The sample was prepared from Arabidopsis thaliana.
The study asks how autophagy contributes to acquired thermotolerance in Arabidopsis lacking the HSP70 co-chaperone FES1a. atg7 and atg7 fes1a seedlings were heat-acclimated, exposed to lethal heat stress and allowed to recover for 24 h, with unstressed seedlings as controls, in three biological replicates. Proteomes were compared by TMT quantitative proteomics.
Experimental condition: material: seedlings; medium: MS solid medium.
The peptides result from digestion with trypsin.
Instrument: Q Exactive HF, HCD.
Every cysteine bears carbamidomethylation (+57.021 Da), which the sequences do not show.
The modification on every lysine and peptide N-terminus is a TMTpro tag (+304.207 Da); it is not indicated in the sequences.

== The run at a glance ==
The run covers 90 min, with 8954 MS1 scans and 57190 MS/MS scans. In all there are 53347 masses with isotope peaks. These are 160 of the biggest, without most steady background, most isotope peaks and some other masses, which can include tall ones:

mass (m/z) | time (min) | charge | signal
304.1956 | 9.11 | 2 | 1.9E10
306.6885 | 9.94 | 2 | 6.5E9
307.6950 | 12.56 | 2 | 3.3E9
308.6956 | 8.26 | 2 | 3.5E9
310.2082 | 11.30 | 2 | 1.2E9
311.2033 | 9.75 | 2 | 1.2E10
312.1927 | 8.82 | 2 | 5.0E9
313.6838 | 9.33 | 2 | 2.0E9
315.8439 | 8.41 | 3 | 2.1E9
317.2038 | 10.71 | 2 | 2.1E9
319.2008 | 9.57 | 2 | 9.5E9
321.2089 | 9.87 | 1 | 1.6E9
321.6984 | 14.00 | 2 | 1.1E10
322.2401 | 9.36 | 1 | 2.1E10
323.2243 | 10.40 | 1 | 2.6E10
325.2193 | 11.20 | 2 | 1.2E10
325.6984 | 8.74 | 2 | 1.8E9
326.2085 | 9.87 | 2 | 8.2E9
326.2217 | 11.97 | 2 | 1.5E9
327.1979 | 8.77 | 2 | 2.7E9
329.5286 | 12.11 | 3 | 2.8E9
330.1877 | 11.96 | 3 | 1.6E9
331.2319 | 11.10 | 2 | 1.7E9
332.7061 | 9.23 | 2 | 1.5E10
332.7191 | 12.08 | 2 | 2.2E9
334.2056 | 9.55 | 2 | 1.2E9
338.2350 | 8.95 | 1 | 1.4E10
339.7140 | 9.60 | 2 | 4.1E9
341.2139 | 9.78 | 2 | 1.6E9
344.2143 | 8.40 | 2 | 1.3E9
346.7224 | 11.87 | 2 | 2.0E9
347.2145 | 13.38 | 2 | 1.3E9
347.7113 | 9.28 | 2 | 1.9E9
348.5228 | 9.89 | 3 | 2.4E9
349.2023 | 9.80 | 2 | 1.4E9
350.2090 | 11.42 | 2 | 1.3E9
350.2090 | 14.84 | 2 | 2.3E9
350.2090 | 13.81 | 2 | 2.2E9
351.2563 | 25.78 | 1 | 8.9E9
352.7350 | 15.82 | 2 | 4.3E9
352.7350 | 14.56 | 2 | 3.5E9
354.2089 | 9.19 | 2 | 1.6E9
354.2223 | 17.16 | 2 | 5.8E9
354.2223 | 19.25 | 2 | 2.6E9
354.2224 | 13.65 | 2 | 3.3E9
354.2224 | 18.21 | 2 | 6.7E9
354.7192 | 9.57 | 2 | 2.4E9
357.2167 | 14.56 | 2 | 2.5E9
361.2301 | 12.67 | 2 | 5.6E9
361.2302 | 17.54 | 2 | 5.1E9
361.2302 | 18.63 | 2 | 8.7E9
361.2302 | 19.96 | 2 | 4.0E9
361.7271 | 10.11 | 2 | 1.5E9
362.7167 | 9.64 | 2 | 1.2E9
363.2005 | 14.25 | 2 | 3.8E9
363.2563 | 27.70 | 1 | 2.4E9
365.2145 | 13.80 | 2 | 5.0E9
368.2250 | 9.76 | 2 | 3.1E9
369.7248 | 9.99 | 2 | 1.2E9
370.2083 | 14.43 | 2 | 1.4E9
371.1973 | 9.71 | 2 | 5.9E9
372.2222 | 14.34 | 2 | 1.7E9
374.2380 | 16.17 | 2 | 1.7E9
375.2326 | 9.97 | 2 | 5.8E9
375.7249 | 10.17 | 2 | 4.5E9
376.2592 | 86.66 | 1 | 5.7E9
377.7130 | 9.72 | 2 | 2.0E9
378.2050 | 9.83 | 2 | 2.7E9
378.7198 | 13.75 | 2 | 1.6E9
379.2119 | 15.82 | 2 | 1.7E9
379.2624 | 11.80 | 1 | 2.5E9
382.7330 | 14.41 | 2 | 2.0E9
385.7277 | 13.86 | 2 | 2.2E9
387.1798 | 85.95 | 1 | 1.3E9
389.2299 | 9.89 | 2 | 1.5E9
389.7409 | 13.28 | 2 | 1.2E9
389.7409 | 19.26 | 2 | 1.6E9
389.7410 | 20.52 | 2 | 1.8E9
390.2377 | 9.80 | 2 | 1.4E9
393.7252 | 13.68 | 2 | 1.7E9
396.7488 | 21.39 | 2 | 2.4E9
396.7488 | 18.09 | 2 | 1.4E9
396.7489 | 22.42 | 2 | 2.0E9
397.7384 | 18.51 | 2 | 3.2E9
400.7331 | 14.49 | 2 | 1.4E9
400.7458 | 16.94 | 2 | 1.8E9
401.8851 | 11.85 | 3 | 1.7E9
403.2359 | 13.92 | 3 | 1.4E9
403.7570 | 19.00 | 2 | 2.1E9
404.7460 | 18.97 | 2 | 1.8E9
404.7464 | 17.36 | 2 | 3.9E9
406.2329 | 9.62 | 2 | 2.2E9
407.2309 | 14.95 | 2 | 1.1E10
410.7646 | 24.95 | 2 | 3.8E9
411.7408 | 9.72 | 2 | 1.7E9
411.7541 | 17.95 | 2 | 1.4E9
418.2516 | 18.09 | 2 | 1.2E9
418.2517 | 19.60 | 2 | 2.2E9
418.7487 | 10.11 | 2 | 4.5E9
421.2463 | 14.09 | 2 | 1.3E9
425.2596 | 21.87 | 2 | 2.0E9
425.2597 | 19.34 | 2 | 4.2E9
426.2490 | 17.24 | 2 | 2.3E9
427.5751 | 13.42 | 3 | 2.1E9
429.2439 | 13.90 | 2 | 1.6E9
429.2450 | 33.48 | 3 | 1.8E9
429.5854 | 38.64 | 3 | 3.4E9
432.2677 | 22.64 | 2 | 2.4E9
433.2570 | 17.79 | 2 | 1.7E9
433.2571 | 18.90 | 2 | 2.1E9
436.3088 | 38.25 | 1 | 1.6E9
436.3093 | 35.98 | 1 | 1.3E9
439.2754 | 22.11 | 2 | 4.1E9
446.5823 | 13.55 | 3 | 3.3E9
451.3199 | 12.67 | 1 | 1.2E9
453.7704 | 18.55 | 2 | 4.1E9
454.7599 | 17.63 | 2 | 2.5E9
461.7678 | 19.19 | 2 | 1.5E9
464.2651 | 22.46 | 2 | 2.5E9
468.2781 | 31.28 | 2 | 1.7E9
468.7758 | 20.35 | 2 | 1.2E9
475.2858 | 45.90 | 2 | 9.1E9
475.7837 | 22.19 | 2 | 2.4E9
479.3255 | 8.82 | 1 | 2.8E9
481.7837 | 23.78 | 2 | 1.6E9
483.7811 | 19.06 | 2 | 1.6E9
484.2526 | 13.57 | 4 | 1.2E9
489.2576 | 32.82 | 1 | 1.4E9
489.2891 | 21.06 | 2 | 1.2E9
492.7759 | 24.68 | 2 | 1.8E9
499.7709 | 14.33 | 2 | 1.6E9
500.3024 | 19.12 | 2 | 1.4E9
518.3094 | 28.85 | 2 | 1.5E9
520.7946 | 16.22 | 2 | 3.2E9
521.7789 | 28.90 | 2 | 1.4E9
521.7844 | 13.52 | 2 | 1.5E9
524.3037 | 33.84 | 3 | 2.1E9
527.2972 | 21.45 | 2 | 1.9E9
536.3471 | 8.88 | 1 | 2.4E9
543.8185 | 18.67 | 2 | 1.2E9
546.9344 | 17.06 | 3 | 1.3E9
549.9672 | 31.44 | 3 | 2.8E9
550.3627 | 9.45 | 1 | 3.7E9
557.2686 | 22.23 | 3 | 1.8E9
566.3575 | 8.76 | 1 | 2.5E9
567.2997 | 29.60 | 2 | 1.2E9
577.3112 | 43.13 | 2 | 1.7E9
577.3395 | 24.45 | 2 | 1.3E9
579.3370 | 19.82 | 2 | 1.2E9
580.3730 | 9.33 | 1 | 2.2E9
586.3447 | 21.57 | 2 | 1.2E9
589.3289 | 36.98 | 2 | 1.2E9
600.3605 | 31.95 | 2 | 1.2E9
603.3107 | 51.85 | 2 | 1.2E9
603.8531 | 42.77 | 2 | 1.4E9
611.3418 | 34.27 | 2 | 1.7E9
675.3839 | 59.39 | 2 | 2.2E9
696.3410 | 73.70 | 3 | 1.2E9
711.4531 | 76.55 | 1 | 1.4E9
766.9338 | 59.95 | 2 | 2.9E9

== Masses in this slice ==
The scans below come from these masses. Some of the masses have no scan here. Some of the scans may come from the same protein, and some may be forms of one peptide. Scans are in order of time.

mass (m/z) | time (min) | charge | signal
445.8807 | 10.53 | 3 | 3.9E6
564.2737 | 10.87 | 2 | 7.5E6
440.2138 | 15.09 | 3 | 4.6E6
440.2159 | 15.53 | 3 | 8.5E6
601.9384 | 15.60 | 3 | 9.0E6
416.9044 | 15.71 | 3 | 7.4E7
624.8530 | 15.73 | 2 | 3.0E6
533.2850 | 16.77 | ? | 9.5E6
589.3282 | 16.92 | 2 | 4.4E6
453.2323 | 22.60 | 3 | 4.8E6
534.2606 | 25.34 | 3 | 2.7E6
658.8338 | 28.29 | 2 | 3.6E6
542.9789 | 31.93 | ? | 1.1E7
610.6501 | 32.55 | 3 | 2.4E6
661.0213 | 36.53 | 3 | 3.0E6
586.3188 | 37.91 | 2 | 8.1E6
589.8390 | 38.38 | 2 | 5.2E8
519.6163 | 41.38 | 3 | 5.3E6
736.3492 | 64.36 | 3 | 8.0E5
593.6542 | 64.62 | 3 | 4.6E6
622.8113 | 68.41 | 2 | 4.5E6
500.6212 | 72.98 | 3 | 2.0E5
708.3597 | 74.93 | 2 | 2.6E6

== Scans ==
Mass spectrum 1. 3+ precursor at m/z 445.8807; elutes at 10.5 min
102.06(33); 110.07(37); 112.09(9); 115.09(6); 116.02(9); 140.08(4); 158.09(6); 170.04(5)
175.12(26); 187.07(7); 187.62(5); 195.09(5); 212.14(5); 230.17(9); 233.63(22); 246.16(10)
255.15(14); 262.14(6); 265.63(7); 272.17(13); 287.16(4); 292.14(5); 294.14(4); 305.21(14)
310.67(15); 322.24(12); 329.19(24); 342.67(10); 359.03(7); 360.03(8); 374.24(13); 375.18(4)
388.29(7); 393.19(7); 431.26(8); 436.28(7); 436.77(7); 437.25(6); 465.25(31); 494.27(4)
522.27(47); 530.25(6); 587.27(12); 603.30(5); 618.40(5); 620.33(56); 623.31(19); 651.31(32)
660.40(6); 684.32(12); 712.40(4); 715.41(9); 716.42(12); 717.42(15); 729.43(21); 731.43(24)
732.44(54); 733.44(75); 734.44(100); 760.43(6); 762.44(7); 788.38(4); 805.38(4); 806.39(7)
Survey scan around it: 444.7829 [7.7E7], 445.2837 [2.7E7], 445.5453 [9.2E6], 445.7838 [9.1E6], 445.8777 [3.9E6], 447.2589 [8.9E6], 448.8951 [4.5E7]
Ion assignments: y1 +R (175.12), y2 +A (246.16), y3 +M[Oxidation] (393.19), y4 +H (530.25), y4^2 (265.63), y5 +G (587.27), y5^2 (294.14), y6 +P (684.32), y6^2 (342.67), b1 +C (465.25), b2 +G (522.27), b3 +E (651.31), b5 +PG (805.38), y1-NH3 (158.09), y3-CH4SO (329.19), y3-H2O (375.18), y4-CH4SO^2 (233.63), y5-CH4SO^2 (262.14), y6-CH4SO (620.33), y6-CH4SO^2 (310.67), y8-CH4SO (806.39), a1 (437.25), a2 (494.27), a3 (623.31), internal PGH (292.14), imm E (102.06), imm H (110.07), imm R-NH3 (112.09), whole tag (305.21)
Match: CGEPGHM[Oxidation]AR at M+1
Probability: 0.99
Other possibilities: none
Protein: Cold shock domain-containing protein 4 (CSP4, Q38896) (or a close relative)

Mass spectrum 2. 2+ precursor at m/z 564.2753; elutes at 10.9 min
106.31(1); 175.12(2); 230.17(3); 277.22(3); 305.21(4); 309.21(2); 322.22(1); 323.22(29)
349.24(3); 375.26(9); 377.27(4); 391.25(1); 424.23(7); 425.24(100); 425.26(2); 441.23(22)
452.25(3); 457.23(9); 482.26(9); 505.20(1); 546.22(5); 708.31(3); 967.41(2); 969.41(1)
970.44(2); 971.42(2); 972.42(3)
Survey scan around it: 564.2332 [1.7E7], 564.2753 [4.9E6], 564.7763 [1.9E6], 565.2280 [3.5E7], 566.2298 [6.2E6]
Ion assignments: y1 +R (175.12), y7 (708.31), whole tag (305.21)
Match: DCTSGGAR
Probability: 0.90
Other possibilities: none
Protein: Cold shock domain-containing protein 4 (CSP4, Q38896)

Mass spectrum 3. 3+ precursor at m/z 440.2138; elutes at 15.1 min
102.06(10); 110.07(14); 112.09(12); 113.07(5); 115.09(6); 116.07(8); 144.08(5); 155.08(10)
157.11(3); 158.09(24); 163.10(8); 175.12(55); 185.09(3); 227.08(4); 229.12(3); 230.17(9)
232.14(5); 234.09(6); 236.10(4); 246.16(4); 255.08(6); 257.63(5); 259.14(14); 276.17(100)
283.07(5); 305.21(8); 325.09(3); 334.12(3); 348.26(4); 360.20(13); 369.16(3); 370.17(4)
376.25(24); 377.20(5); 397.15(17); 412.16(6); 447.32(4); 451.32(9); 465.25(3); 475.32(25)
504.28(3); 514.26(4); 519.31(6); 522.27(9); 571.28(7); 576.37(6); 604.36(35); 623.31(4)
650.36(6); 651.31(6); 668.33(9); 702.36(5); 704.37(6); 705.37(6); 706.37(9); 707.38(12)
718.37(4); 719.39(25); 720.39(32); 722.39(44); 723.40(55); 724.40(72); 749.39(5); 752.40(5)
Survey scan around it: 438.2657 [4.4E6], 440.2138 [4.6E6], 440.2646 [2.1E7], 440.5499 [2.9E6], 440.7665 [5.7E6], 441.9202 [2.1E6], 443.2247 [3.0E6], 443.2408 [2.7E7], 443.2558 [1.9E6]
Ion assignments: y1 +R (175.12), y2 +A (246.16), y3 +M (377.20), y4 +H (514.26), y4^2 (257.63), y5 +G (571.28), y6 +P (668.33), b1 +C (465.25), b2 +G (522.27), b3 +E (651.31), y1-H2O (157.11), y1-NH3 (158.09), a3 (623.31), imm E (102.06), imm H (110.07), imm R-NH3 (112.09), whole tag (305.21)
Match: CGEPGHMAR
Probability: 0.99
Other possibilities: none
Protein: Cold shock domain-containing protein 4 (CSP4, Q38896) (or a close relative)

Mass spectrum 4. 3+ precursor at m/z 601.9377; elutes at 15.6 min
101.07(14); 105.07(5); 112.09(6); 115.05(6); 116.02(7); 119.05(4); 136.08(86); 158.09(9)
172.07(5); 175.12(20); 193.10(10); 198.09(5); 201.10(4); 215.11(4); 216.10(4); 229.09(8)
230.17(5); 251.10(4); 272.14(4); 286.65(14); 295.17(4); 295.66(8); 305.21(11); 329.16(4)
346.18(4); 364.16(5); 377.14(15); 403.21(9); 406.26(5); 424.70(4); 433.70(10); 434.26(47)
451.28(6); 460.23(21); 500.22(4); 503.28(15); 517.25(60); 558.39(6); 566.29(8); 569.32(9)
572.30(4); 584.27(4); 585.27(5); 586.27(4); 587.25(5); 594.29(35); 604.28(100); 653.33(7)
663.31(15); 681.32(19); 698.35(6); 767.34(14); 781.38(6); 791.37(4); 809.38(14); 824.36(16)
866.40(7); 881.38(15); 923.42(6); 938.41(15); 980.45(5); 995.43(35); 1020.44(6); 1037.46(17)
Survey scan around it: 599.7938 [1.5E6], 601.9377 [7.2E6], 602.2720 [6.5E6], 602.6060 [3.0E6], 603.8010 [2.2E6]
Ion assignments: y1 +R (175.12), y4 +GGG (346.18), y5 +G (403.21), y6 +G (460.23), y7 +G (517.25), y8 +S (604.28), y9 +Y (767.34), y10 +G (824.36), y11 +G (881.38), y12 +G (938.41), y13 +G (995.43), b1 +E (434.26), b2 +C (594.29), b3 +S (681.32), b4 +Q (809.38), b5 +G (866.40), b6 +G (923.42), b8 +GG (1037.46), y1-NH3 (158.09), y2-NH3 (215.11), y3-NH3 (272.14), y4-NH3 (329.16), y7-NH3 (500.22), y8-H2O (586.27), y8-NH3 (587.25), b3-H2O (663.31), b4-H2O (791.37), b8-NH3 (1020.44), a1 (406.26), a2 (566.29), a3 (653.33), a4 (781.38), internal GG (115.05), internal GGG (172.07), internal SQ-H2O (198.09), internal SQ (216.10), internal GGGG (229.09), internal YS (251.10), imm Q (101.07), imm R-NH3 (112.09), imm Y (136.08), whole tag (305.21)
Match: ECSQGGGGYSGGGGGGR
Probability: 0.99
Other possibilities: none
Protein: Cold shock domain-containing protein 4 (CSP4, Q38896)

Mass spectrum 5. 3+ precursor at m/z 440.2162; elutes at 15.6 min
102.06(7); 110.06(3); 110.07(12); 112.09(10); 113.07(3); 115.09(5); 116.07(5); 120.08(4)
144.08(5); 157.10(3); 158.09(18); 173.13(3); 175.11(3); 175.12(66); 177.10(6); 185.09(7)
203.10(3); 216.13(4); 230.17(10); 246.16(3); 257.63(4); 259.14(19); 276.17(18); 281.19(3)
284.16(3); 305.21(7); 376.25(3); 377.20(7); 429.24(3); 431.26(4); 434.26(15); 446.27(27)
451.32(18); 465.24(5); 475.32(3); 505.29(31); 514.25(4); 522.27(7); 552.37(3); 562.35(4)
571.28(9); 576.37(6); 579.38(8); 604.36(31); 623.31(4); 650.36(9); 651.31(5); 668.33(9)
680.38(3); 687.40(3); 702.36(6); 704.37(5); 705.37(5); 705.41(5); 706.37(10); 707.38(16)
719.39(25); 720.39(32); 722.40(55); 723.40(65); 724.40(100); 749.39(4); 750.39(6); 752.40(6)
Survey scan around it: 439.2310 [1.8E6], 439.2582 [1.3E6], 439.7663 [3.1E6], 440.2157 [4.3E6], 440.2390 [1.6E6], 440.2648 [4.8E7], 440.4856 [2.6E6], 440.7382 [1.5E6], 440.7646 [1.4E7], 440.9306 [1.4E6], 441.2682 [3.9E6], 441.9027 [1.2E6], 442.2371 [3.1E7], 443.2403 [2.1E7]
The same precursor as scan 3. The peaks in common include scan 3's b3, y1, y2, y3, y4, y4^2, y5 and y6.
Ion assignments: y1 +R (175.12), y2 +A (246.16), y3 +M (377.20), y4 +H (514.25), y4^2 (257.63), y5 +G (571.28), y6 +P (668.33), b1 +C (465.24), b2 +G (522.27), b3 +E (651.31), y1-NH3 (158.09), a3 (623.31), imm E (102.06), imm H (110.07), imm R-NH3 (112.09), whole tag (305.21)
Match: CGEPGHMAR
Probability: 0.99
Other possibilities: none
Protein: Cold shock domain-containing protein 4 (CSP4, Q38896) (or a close relative)

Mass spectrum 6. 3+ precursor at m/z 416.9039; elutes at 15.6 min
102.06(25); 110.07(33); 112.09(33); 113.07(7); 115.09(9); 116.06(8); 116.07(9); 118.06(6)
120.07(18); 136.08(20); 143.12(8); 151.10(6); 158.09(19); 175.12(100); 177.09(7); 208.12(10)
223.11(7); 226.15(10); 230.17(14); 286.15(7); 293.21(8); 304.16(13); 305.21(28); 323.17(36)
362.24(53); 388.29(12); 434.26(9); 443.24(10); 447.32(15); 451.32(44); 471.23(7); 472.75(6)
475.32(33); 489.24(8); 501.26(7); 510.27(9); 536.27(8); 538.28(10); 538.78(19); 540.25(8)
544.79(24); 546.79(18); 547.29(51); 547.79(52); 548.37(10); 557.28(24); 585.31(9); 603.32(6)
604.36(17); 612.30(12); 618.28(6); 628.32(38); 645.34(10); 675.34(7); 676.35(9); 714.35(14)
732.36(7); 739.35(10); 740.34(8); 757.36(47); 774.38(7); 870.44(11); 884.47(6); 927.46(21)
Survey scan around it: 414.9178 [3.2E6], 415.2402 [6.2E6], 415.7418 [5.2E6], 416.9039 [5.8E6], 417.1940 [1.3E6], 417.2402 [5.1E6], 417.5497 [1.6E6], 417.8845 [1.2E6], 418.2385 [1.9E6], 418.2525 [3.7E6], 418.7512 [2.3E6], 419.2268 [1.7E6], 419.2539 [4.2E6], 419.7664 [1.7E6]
Ion assignments: y1 +R (175.12), y2 +E (304.16), y5 +ANR (645.34), y5^2 (323.17), y6 +E (774.38), b1 +G (362.24), b2 +I (475.32), b3 +E (604.36), y1-NH3 (158.09), y2-H2O (286.15), y3-NH3 (443.24), y4-NH3 (557.28), y5-NH3 (628.32), y6-NH3 (757.36), y7-NH3 (870.44), a2 (447.32), internal EANR (471.23), imm E (102.06), imm R-NH3 (112.09), whole tag (305.21)
Match: GIEANRER
Probability: 0.85
Other possibilities: GLEANRER (0.10)
Leucine and isoleucine cannot be told apart here.
Protein: Fumarate hydratase 1, mitochondrial (FUM1, P93033) (or a close relative)

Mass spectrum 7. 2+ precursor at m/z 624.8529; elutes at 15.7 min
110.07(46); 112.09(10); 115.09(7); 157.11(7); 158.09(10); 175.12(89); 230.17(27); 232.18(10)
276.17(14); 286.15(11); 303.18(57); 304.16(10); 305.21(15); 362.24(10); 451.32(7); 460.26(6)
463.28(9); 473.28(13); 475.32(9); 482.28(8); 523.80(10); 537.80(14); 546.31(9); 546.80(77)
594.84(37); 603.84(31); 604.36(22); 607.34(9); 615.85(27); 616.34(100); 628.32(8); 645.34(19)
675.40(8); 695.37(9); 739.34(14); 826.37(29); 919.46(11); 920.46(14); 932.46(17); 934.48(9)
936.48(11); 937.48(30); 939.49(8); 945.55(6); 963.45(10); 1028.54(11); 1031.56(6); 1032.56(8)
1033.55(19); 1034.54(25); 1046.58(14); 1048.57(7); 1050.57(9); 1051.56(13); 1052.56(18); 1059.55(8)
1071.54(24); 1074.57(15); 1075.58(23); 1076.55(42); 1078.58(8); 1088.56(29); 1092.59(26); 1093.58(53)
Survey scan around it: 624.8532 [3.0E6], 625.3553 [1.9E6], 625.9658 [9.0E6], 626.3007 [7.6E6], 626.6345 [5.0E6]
The same neutral mass as scan 6, at another charge and at about the same time. Shared peaks include scan 6's b1, b2, b3, y1, y2 and y5.
Ion assignments: y1 +R (175.12), y2 +E (304.16), y3 +R (460.26), y5 +AN (645.34), b1 +G (362.24), b2 +I (475.32), b3 +E (604.36), b4 +A (675.40), b6^2 +NR (473.28), b7^2 +E (537.80), y1-H2O (157.11), y1-NH3 (158.09), y2-H2O (286.15), y5-NH3 (628.32), prec-H2O^2 (615.85), prec-NH3^2 (616.34), imm R-NH3 (112.09), whole tag (305.21)
Match: GIEANRER
Probability: 0.85
Other possibilities: GLEANRER (0.10)
Leucine and isoleucine cannot be told apart here.
Protein: Fumarate hydratase 1, mitochondrial (FUM1, P93033) (or a close relative)

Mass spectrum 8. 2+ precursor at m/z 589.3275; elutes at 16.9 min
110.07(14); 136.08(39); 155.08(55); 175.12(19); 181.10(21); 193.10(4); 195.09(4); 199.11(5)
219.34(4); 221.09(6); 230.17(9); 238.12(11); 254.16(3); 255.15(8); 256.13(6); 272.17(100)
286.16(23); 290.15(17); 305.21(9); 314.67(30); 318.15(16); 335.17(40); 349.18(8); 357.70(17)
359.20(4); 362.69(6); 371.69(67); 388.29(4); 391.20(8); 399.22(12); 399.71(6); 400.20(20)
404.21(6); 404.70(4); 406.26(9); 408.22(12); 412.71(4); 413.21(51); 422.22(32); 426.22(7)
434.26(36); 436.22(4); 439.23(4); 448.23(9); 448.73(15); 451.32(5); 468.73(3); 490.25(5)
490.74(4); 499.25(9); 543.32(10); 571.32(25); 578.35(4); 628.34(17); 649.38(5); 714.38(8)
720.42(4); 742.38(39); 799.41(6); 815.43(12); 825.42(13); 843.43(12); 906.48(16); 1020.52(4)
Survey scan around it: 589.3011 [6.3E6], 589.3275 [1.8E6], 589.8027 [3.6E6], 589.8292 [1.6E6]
Ion assignments: y1 +R (175.12), y2 +P (272.17), b1 +T (406.26), b3 +TA (578.35), b4 +A (649.38), b5 +A (720.42), b7 +AD (906.48), y2-H2O (254.16), y2-NH3 (255.15), whole tag (305.21)
Match: TTAAAADPR
Probability: 0.85
Other possibilities: none
Protein: Gamma-tubulin complex component 2 (GCP2, Q9C5H9)

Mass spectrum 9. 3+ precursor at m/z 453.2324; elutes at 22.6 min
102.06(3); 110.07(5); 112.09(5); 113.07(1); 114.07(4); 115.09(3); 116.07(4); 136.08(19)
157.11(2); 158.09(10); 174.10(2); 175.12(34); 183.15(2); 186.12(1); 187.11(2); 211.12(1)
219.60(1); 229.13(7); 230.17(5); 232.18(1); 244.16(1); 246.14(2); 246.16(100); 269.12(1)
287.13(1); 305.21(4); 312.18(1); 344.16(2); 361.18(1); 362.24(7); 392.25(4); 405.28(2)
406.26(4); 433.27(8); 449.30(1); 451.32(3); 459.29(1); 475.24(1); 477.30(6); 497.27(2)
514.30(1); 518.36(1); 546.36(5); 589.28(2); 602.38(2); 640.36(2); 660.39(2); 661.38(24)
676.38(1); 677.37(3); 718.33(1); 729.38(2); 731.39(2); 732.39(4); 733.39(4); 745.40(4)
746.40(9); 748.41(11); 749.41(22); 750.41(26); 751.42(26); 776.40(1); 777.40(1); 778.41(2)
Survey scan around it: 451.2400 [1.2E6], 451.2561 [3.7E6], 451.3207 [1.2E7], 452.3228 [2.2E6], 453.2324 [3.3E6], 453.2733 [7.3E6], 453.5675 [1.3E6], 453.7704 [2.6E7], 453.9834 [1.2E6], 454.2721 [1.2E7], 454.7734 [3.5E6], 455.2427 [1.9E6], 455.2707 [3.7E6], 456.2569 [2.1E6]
Ion assignments: y1 +R (175.12), y2 +H (312.18), y3 +Y (475.24), y4 +N (589.28), y5 +E (718.33), b1 +T (406.26), b2 +A (477.30), b3 +Y (640.36), y1-H2O (157.11), y1-NH3 (158.09), b2-H2O (459.29), a2 (449.30), imm E (102.06), imm H (110.07), imm R-NH3 (112.09), imm Y (136.08), whole tag (305.21)
Match: TAYENYHR
Probability: 0.99
Other possibilities: none
Protein: Pyruvate decarboxylase 1 (PDC1, O82647) (or a close relative)

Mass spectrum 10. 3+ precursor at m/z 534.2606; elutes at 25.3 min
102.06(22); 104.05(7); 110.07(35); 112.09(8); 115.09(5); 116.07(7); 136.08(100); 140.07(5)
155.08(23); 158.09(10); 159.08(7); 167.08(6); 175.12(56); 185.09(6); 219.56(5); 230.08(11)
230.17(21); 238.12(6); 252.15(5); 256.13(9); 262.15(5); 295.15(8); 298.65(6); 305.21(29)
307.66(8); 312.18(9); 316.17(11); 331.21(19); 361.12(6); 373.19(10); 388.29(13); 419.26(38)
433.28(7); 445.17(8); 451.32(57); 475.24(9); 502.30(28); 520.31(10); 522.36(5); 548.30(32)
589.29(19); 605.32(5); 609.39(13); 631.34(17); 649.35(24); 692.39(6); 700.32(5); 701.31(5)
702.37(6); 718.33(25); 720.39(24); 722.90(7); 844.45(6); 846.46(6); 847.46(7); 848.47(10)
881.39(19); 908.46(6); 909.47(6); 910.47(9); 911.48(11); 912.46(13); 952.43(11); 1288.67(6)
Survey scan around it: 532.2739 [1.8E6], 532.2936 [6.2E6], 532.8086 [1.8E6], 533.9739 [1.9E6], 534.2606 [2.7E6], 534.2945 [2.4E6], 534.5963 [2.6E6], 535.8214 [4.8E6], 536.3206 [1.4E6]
Relative to scan 9, the neutral mass is about 243.08 Da heavier. Shared peaks include that scan's y1, y2, y3, y4 and y5. Shifted by that mass: that scan's b1 to 649.35 (b3 here), b2 to 720.39 (b4 here).
Ion assignments: y1 +R (175.12), y2 +H (312.18), y3 +Y (475.24), y4 +N (589.29), y5 +E (718.33), y6 +Y (881.39), y7 +A (952.43), b1 +N (419.26), b2 +E (548.30), b3 +T (649.35), b4 +A (720.39), y1-NH3 (158.09), y2-NH3 (295.15), y5-H2O (700.32), y5-NH3 (701.31), b3-H2O (631.34), b4-H2O (702.37), a2 (520.31), a4 (692.39), imm E (102.06), imm H (110.07), imm R-NH3 (112.09), imm Y (136.08), whole tag (305.21)
Match: NETAYENYHR
Probability: 0.99
Other possibilities: none
Protein: Pyruvate decarboxylase 1 (PDC1, O82647)

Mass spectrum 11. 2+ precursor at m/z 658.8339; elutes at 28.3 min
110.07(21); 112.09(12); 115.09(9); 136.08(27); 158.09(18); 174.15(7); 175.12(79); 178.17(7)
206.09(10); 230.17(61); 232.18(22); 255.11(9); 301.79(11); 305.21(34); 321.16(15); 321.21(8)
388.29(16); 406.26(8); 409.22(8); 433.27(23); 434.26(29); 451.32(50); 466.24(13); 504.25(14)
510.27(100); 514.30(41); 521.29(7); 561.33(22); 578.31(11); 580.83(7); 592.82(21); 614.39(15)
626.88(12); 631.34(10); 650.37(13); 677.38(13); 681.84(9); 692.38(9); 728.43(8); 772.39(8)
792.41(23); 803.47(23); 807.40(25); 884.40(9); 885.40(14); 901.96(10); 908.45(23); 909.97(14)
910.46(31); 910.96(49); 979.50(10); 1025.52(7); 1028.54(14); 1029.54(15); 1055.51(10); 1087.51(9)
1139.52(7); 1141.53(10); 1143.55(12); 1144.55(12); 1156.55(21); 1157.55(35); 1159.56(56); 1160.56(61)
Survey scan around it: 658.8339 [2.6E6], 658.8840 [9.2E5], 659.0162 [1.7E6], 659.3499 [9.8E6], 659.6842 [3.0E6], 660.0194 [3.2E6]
Ion assignments: y1 +R (175.12), y3 +AY (409.22), y4 +T (510.27), y7 +QMD (884.40), b1 +Q (433.27), b2 +Q (561.33), b3 +M (692.38), b4 +D (807.40), b5 +T (908.45), b6 +A (979.50), y1-NH3 (158.09), y2-NH3 (321.16), imm R-NH3 (112.09), imm Y (136.08), whole tag (305.21)
Match: QQMDTAYR
Probability: 0.99
Other possibilities: none
Protein: CLIP-associated protein (CLASP, Q8RWY6)
Probable second peptide in the scan: ESGVDRDNANYK (3+), giving y1 (451.32), b2 (521.29), b3 (578.31), y2 (614.39), b4 (677.38), y3 (728.43), b5 (792.41), y6 (1028.54)

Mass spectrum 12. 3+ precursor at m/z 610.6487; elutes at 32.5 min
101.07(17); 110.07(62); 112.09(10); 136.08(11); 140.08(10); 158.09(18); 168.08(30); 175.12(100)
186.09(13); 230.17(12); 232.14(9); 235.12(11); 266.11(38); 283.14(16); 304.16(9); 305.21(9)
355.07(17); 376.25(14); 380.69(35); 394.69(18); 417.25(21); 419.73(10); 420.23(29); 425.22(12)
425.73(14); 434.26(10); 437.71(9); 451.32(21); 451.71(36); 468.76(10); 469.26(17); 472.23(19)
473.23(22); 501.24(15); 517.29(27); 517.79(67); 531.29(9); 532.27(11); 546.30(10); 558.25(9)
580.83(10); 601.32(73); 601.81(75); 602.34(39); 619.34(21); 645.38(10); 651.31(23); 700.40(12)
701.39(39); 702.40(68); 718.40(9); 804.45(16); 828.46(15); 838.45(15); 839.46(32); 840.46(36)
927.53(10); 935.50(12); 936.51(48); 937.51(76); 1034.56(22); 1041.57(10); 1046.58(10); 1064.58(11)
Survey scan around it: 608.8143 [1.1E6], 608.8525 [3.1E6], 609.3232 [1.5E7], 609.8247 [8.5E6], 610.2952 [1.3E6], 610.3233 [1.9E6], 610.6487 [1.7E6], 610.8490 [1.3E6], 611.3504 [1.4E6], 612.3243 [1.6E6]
Ion assignments: y1 +R (175.12), y2 +E (304.16), y5 +PIS (601.32), y6 +V (700.40), y7 +Q (828.46), y8 +V (927.53), y9 +N (1041.57), b1 +E (434.26), b3 +CG (651.31), b4^2 +H (394.69), b5^2 +N (451.71), b6^2 +V (501.24), y1-NH3 (158.09), imm Q (101.07), imm H (110.07), imm R-NH3 (112.09), whole tag (305.21)
Match: ECGHNVQVPISER at M+1
Probability: 0.99
Other possibilities: none
Protein: Gamma-tubulin complex component 2 (GCP2, Q9C5H9)

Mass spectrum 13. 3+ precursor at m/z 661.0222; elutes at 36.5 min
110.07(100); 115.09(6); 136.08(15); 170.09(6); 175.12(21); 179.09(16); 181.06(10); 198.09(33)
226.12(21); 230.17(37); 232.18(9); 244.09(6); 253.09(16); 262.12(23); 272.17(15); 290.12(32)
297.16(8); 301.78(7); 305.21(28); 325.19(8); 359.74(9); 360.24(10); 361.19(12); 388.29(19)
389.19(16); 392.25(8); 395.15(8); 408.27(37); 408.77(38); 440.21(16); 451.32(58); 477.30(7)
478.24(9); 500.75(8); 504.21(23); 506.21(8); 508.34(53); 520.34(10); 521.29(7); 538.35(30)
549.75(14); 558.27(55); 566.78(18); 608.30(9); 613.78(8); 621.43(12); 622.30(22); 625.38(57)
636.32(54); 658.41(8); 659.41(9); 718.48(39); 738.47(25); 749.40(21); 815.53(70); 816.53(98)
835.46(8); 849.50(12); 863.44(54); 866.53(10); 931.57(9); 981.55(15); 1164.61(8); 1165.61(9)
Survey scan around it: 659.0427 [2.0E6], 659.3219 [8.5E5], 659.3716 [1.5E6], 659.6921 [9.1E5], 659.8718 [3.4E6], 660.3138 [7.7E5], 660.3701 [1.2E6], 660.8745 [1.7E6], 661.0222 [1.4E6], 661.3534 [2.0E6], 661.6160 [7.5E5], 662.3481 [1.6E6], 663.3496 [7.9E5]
Ion assignments: y1 +K (451.32), y2 +S (538.35), y3 +S (625.38), y4 +L (738.47), y5 +Q (866.53), y6 +D (981.55), b1 +S (392.25), b2 +E (521.29), b3 +D (636.32), b4 +L (749.40), b5 +N (863.44), b6^2 +H (500.75), b7^2 +D (558.27), b8^2 +Q (622.30), y2-H2O (520.34), y5-NH3 (849.50), b7-NH3^2 (549.75), b8-NH3^2 (613.78), imm H (110.07), whole tag (305.21)
Match: SEDLNHDQLSSK
Probability: 0.99
Other possibilities: none
Protein: FAM63A-like protein (DUF544) (At4g11860, Q8LE63)

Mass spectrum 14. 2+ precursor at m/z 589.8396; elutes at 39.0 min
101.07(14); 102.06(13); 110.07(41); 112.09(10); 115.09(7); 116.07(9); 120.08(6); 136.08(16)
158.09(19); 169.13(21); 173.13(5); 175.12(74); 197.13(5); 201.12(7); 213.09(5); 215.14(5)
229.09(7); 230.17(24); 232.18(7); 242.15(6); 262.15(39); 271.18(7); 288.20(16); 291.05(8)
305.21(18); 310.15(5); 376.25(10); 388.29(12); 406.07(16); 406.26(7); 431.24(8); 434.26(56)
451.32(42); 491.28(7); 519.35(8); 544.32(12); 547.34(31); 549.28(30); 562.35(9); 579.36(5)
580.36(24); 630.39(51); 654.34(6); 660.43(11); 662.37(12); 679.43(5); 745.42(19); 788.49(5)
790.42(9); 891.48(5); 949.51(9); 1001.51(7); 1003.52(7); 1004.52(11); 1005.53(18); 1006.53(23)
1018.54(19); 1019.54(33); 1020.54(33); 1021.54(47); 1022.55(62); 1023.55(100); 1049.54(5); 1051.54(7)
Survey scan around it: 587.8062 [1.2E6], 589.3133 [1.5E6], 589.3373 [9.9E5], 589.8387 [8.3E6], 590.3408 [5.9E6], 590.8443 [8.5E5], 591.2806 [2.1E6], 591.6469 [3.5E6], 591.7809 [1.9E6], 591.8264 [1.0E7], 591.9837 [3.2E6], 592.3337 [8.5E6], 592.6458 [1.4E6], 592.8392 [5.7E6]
Ion assignments: y1 +R (175.12), y2 +L (288.20), y5 +IQT (630.39), y6 +D (745.42), b1 +E (434.26), b2 +D (549.28), b3 +I (662.37), b4 +Q (790.42), b5 +T (891.48), y1-NH3 (158.09), y2-NH3 (271.18), a1 (406.26), imm Q (101.07), imm E (102.06), imm R-NH3 (112.09), whole tag (305.21)
Match: EDIQTLR
Probability: 0.95
Other possibilities: none
Protein: Uncharacterized protein (At5g39080, A0A654G6D8)

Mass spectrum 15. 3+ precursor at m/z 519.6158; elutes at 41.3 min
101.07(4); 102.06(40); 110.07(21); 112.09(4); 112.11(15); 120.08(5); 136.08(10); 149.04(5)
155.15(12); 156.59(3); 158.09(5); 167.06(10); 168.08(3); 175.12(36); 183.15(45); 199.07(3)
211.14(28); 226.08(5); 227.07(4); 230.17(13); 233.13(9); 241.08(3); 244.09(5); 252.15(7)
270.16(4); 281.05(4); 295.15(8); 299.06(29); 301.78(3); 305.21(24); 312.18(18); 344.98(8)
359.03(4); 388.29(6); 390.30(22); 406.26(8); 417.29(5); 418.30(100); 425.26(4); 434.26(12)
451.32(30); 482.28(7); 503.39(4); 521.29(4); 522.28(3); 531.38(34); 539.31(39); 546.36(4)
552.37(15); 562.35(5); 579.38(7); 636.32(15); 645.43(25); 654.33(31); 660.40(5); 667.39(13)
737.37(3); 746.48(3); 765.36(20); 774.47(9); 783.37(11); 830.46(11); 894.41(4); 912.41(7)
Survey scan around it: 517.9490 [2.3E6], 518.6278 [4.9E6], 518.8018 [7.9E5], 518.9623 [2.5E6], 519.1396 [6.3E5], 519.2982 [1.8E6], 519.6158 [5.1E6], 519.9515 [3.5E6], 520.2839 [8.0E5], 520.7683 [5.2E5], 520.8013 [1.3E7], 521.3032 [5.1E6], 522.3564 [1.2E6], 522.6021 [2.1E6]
Ion assignments: y1 +R (175.12), y2 +H (312.18), y2^2 (156.59), y3 +I (425.26), y4 +G (482.28), y5 +G (539.31), y5^2 (270.16), y6 +D (654.33), y7 +E (783.37), y8 +E (912.41), b1 +L (418.30), b2 +I (531.38), b3 +N (645.43), b4 +E (774.47), y1-NH3 (158.09), y2-NH3 (295.15), y4-NH3^2 (233.13), y5-NH3 (522.28), y6-H2O (636.32), y7-H2O (765.36), y8-H2O (894.41), a1 (390.30), a2 (503.39), a4 (746.48), internal NE-H2O (226.08), internal NE (244.09), imm E (102.06), imm H (110.07), imm R-NH3 (112.09), whole tag (305.21)
Match: LINEEDGGIHR
Probability: 0.99
Other possibilities: none
Protein: CLIP-associated protein (CLASP, Q8RWY6)

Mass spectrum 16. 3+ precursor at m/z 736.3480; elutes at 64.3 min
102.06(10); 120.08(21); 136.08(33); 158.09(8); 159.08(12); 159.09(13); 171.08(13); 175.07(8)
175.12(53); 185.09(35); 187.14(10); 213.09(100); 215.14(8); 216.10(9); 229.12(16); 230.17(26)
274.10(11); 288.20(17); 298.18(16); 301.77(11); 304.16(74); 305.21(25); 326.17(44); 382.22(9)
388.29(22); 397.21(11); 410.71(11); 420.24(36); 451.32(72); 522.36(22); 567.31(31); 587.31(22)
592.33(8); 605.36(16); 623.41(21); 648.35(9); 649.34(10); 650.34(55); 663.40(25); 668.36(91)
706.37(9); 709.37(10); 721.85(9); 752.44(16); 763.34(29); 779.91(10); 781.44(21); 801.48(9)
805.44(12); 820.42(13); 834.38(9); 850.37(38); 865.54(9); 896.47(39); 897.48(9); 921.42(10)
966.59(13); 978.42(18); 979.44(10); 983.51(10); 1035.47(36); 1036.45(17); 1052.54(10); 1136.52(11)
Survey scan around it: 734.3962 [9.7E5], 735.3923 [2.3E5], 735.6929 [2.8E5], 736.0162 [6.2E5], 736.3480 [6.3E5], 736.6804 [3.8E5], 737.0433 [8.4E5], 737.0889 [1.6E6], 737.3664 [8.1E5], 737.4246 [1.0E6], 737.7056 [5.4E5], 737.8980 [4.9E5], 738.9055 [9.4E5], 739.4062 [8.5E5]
Ion assignments: y1 +R (175.12), y2 +E (304.16), y6 (763.34), y7 +S (850.37), y8 +A (921.42), y9 +G (978.42), y10 +G (1035.47), b1 +D (420.24), b2 +F (567.31), b3 +T (668.36), b4 +I (781.44), b5 +D (896.47), b6 +S (983.51), y1-NH3 (158.09), b3-H2O (650.34), b7-H2O (1052.54), internal TG (159.08), internal SS (175.07), internal TI-CO (187.14), internal TI (215.14), internal TGG (216.10), internal ID (229.12), imm E (102.06), imm F (120.08), imm W (159.09), whole tag (305.21)
Match: DFTIDSSTGGASGTWDER at M+1
Probability: 0.99
Other possibilities: none
Protein: FAM63A-like protein (DUF544) (At4g11860, Q8LE63)

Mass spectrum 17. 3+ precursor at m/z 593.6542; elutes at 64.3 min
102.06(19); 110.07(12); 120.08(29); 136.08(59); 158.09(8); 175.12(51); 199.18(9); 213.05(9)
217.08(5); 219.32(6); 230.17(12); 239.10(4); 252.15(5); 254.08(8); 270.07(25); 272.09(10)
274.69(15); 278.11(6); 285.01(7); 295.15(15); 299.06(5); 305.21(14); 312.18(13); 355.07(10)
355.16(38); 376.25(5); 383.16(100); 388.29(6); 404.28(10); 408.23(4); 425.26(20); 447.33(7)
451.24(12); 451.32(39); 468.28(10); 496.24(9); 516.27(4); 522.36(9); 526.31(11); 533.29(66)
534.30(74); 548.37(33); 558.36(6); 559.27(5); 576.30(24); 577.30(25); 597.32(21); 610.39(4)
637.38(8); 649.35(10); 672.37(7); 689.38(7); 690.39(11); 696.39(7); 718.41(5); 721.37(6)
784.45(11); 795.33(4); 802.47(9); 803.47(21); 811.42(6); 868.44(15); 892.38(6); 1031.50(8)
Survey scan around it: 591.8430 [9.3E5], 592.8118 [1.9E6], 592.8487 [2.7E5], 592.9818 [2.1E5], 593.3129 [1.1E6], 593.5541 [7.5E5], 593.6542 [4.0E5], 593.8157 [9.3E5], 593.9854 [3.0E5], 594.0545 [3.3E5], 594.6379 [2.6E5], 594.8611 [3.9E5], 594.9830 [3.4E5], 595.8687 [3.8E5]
Ion assignments: y1 +R (175.12), b1 +A (376.25), b4 +TDG (649.35), y1-NH3 (158.09), imm E (102.06), whole tag (305.21)
Match: ATDGLTAEEGELIR
Probability: 0.60
Other possibilities: none
Protein: FAM63A-like protein (DUF544) (At4g11860, Q8LE63), if the peptide is right

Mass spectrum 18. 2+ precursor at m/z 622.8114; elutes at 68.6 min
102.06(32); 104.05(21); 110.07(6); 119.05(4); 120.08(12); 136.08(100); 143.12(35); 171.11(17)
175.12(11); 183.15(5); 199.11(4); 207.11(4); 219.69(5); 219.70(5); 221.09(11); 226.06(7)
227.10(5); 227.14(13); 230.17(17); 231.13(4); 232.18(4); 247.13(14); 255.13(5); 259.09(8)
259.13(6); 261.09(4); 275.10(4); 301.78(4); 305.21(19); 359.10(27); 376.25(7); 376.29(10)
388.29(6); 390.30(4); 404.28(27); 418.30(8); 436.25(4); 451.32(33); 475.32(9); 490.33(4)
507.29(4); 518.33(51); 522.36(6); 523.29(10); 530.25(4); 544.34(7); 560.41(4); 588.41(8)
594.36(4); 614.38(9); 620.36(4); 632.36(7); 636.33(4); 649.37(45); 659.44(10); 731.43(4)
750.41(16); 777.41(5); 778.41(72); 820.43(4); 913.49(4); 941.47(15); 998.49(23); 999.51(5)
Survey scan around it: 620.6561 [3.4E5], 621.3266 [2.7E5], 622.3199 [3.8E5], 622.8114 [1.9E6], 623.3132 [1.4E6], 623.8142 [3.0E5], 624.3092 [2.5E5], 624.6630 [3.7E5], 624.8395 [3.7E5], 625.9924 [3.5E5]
Ion assignments: y2 +LD (247.13), b1 +V (404.28), b2 +N (518.33), b3 +M (649.37), b4 +E (778.41), b5 +Y (941.47), b6 +G (998.49), a1 (376.29), a2 (490.33), a4 (750.41), internal GL-CO (143.12), internal GL (171.11), internal YG (221.09), internal ME (261.09), imm E (102.06), imm M (104.05), imm Y (136.08), whole tag (305.21)
Match: VNMEYGLD
Probability: 0.98
Other possibilities: none
Protein: Fumarate hydratase 1, mitochondrial (FUM1, P93033) (or a close relative)

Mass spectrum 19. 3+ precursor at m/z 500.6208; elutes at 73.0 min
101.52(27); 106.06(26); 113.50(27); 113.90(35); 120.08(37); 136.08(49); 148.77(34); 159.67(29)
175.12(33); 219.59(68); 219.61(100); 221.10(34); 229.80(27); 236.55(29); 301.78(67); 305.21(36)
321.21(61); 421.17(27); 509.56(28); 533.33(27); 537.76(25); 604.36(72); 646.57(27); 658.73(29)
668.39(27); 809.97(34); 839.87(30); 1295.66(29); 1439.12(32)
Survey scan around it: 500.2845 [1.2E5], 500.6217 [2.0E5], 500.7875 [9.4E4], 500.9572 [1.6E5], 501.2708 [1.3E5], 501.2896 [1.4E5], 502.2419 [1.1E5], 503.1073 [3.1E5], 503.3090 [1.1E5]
Ion assignments: -
Match: unidentified

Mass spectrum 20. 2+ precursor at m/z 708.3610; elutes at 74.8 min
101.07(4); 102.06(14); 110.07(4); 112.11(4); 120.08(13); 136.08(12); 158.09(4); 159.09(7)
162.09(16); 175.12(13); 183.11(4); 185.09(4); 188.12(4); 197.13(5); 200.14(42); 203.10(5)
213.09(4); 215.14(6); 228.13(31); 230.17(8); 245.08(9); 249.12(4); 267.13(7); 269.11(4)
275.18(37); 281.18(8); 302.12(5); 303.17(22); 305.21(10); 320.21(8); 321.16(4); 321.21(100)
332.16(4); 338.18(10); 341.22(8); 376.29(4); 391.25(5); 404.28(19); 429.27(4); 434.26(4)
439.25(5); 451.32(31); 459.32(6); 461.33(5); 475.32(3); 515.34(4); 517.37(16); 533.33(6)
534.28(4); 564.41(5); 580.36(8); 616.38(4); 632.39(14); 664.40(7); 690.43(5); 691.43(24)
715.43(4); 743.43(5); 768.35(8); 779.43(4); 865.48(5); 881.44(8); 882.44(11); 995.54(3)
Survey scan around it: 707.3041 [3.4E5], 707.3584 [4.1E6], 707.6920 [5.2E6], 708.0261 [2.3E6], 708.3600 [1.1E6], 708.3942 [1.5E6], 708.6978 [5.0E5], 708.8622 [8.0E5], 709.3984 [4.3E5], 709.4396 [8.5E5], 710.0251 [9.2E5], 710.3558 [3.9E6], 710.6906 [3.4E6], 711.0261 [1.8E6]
Ion assignments: -
Match: not identified

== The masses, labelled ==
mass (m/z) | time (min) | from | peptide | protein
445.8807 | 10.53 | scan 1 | CGEPGHM[Oxidation]AR at M+1 | CSP4 (or a close relative)
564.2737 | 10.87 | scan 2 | DCTSGGAR | CSP4
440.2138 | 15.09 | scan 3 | CGEPGHMAR | CSP4 (or a close relative)
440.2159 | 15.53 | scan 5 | CGEPGHMAR | CSP4 (or a close relative)
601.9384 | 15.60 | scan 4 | ECSQGGGGYSGGGGGGR | CSP4
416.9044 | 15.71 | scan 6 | GIEANRER | FUM1 (or a close relative)
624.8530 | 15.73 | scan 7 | GIEANRER | FUM1 (or a close relative)
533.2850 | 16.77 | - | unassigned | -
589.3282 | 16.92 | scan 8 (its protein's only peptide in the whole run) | TTAAAADPR | GCP2 (rests on one peptide)
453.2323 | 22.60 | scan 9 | TAYENYHR | PDC1 (or a close relative)
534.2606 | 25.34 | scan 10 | NETAYENYHR | PDC1
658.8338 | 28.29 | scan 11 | QQMDTAYR | CLASP
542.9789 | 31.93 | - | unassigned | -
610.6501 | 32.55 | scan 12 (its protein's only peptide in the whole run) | ECGHNVQVPISER at M+1 | GCP2 (rests on one peptide)
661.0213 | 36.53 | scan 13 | SEDLNHDQLSSK | FAM63A-like protein (DUF544) (Q8LE63)
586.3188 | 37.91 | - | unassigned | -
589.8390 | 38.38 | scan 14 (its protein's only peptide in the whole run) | EDIQTLR | Uncharacterized protein (A0A654G6D8) (rests on one peptide)
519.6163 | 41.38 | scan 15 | LINEEDGGIHR | CLASP
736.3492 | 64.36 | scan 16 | DFTIDSSTGGASGTWDER at M+1 | FAM63A-like protein (DUF544) (Q8LE63)
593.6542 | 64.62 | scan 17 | ATDGLTAEEGELIR (uncertain) | FAM63A-like protein (DUF544) (Q8LE63), if the peptide is right
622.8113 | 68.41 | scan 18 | VNMEYGLD | FUM1 (or a close relative)
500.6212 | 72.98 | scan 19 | unassigned | -
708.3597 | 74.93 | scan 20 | unassigned | -

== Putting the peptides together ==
- Scans 1, 2, 3, 4 and 5: 3 peptides of Cold shock domain-containing protein 4 (CSP4, Q38896). These scans cover residues 141-166 and 194-201 of its 201 residues. 1 of the peptides could also come from a close relative.
- Scans 6, 7 and 18: 2 peptides of Fumarate hydratase 1, mitochondrial (FUM1, P93033). These scans cover residues 88-95 and 418-425 of its 492 residues. Each could also come from a close relative.
- Scans 8 and 12: 2 peptides of Gamma-tubulin complex component 2 (GCP2, Q9C5H9). These scans cover residues 313-325 and 414-422 of its 678 residues.
- Scans 9 and 10: 2 peptides of Pyruvate decarboxylase 1 (PDC1, O82647). These scans cover residues 383-392 of its 607 residues. 1 of the peptides could also come from a close relative.
- Scans 11 and 15: 2 peptides of CLIP-associated protein (CLASP, Q8RWY6). These scans cover residues 499-509 and 729-736 of its 1439 residues.
- Scans 13 and 16: 2 peptides of FAM63A-like protein (DUF544) (At4g11860, Q8LE63). These scans cover residues 337-348 and 570-587 of its 682 residues. Scan 17 may belong here too.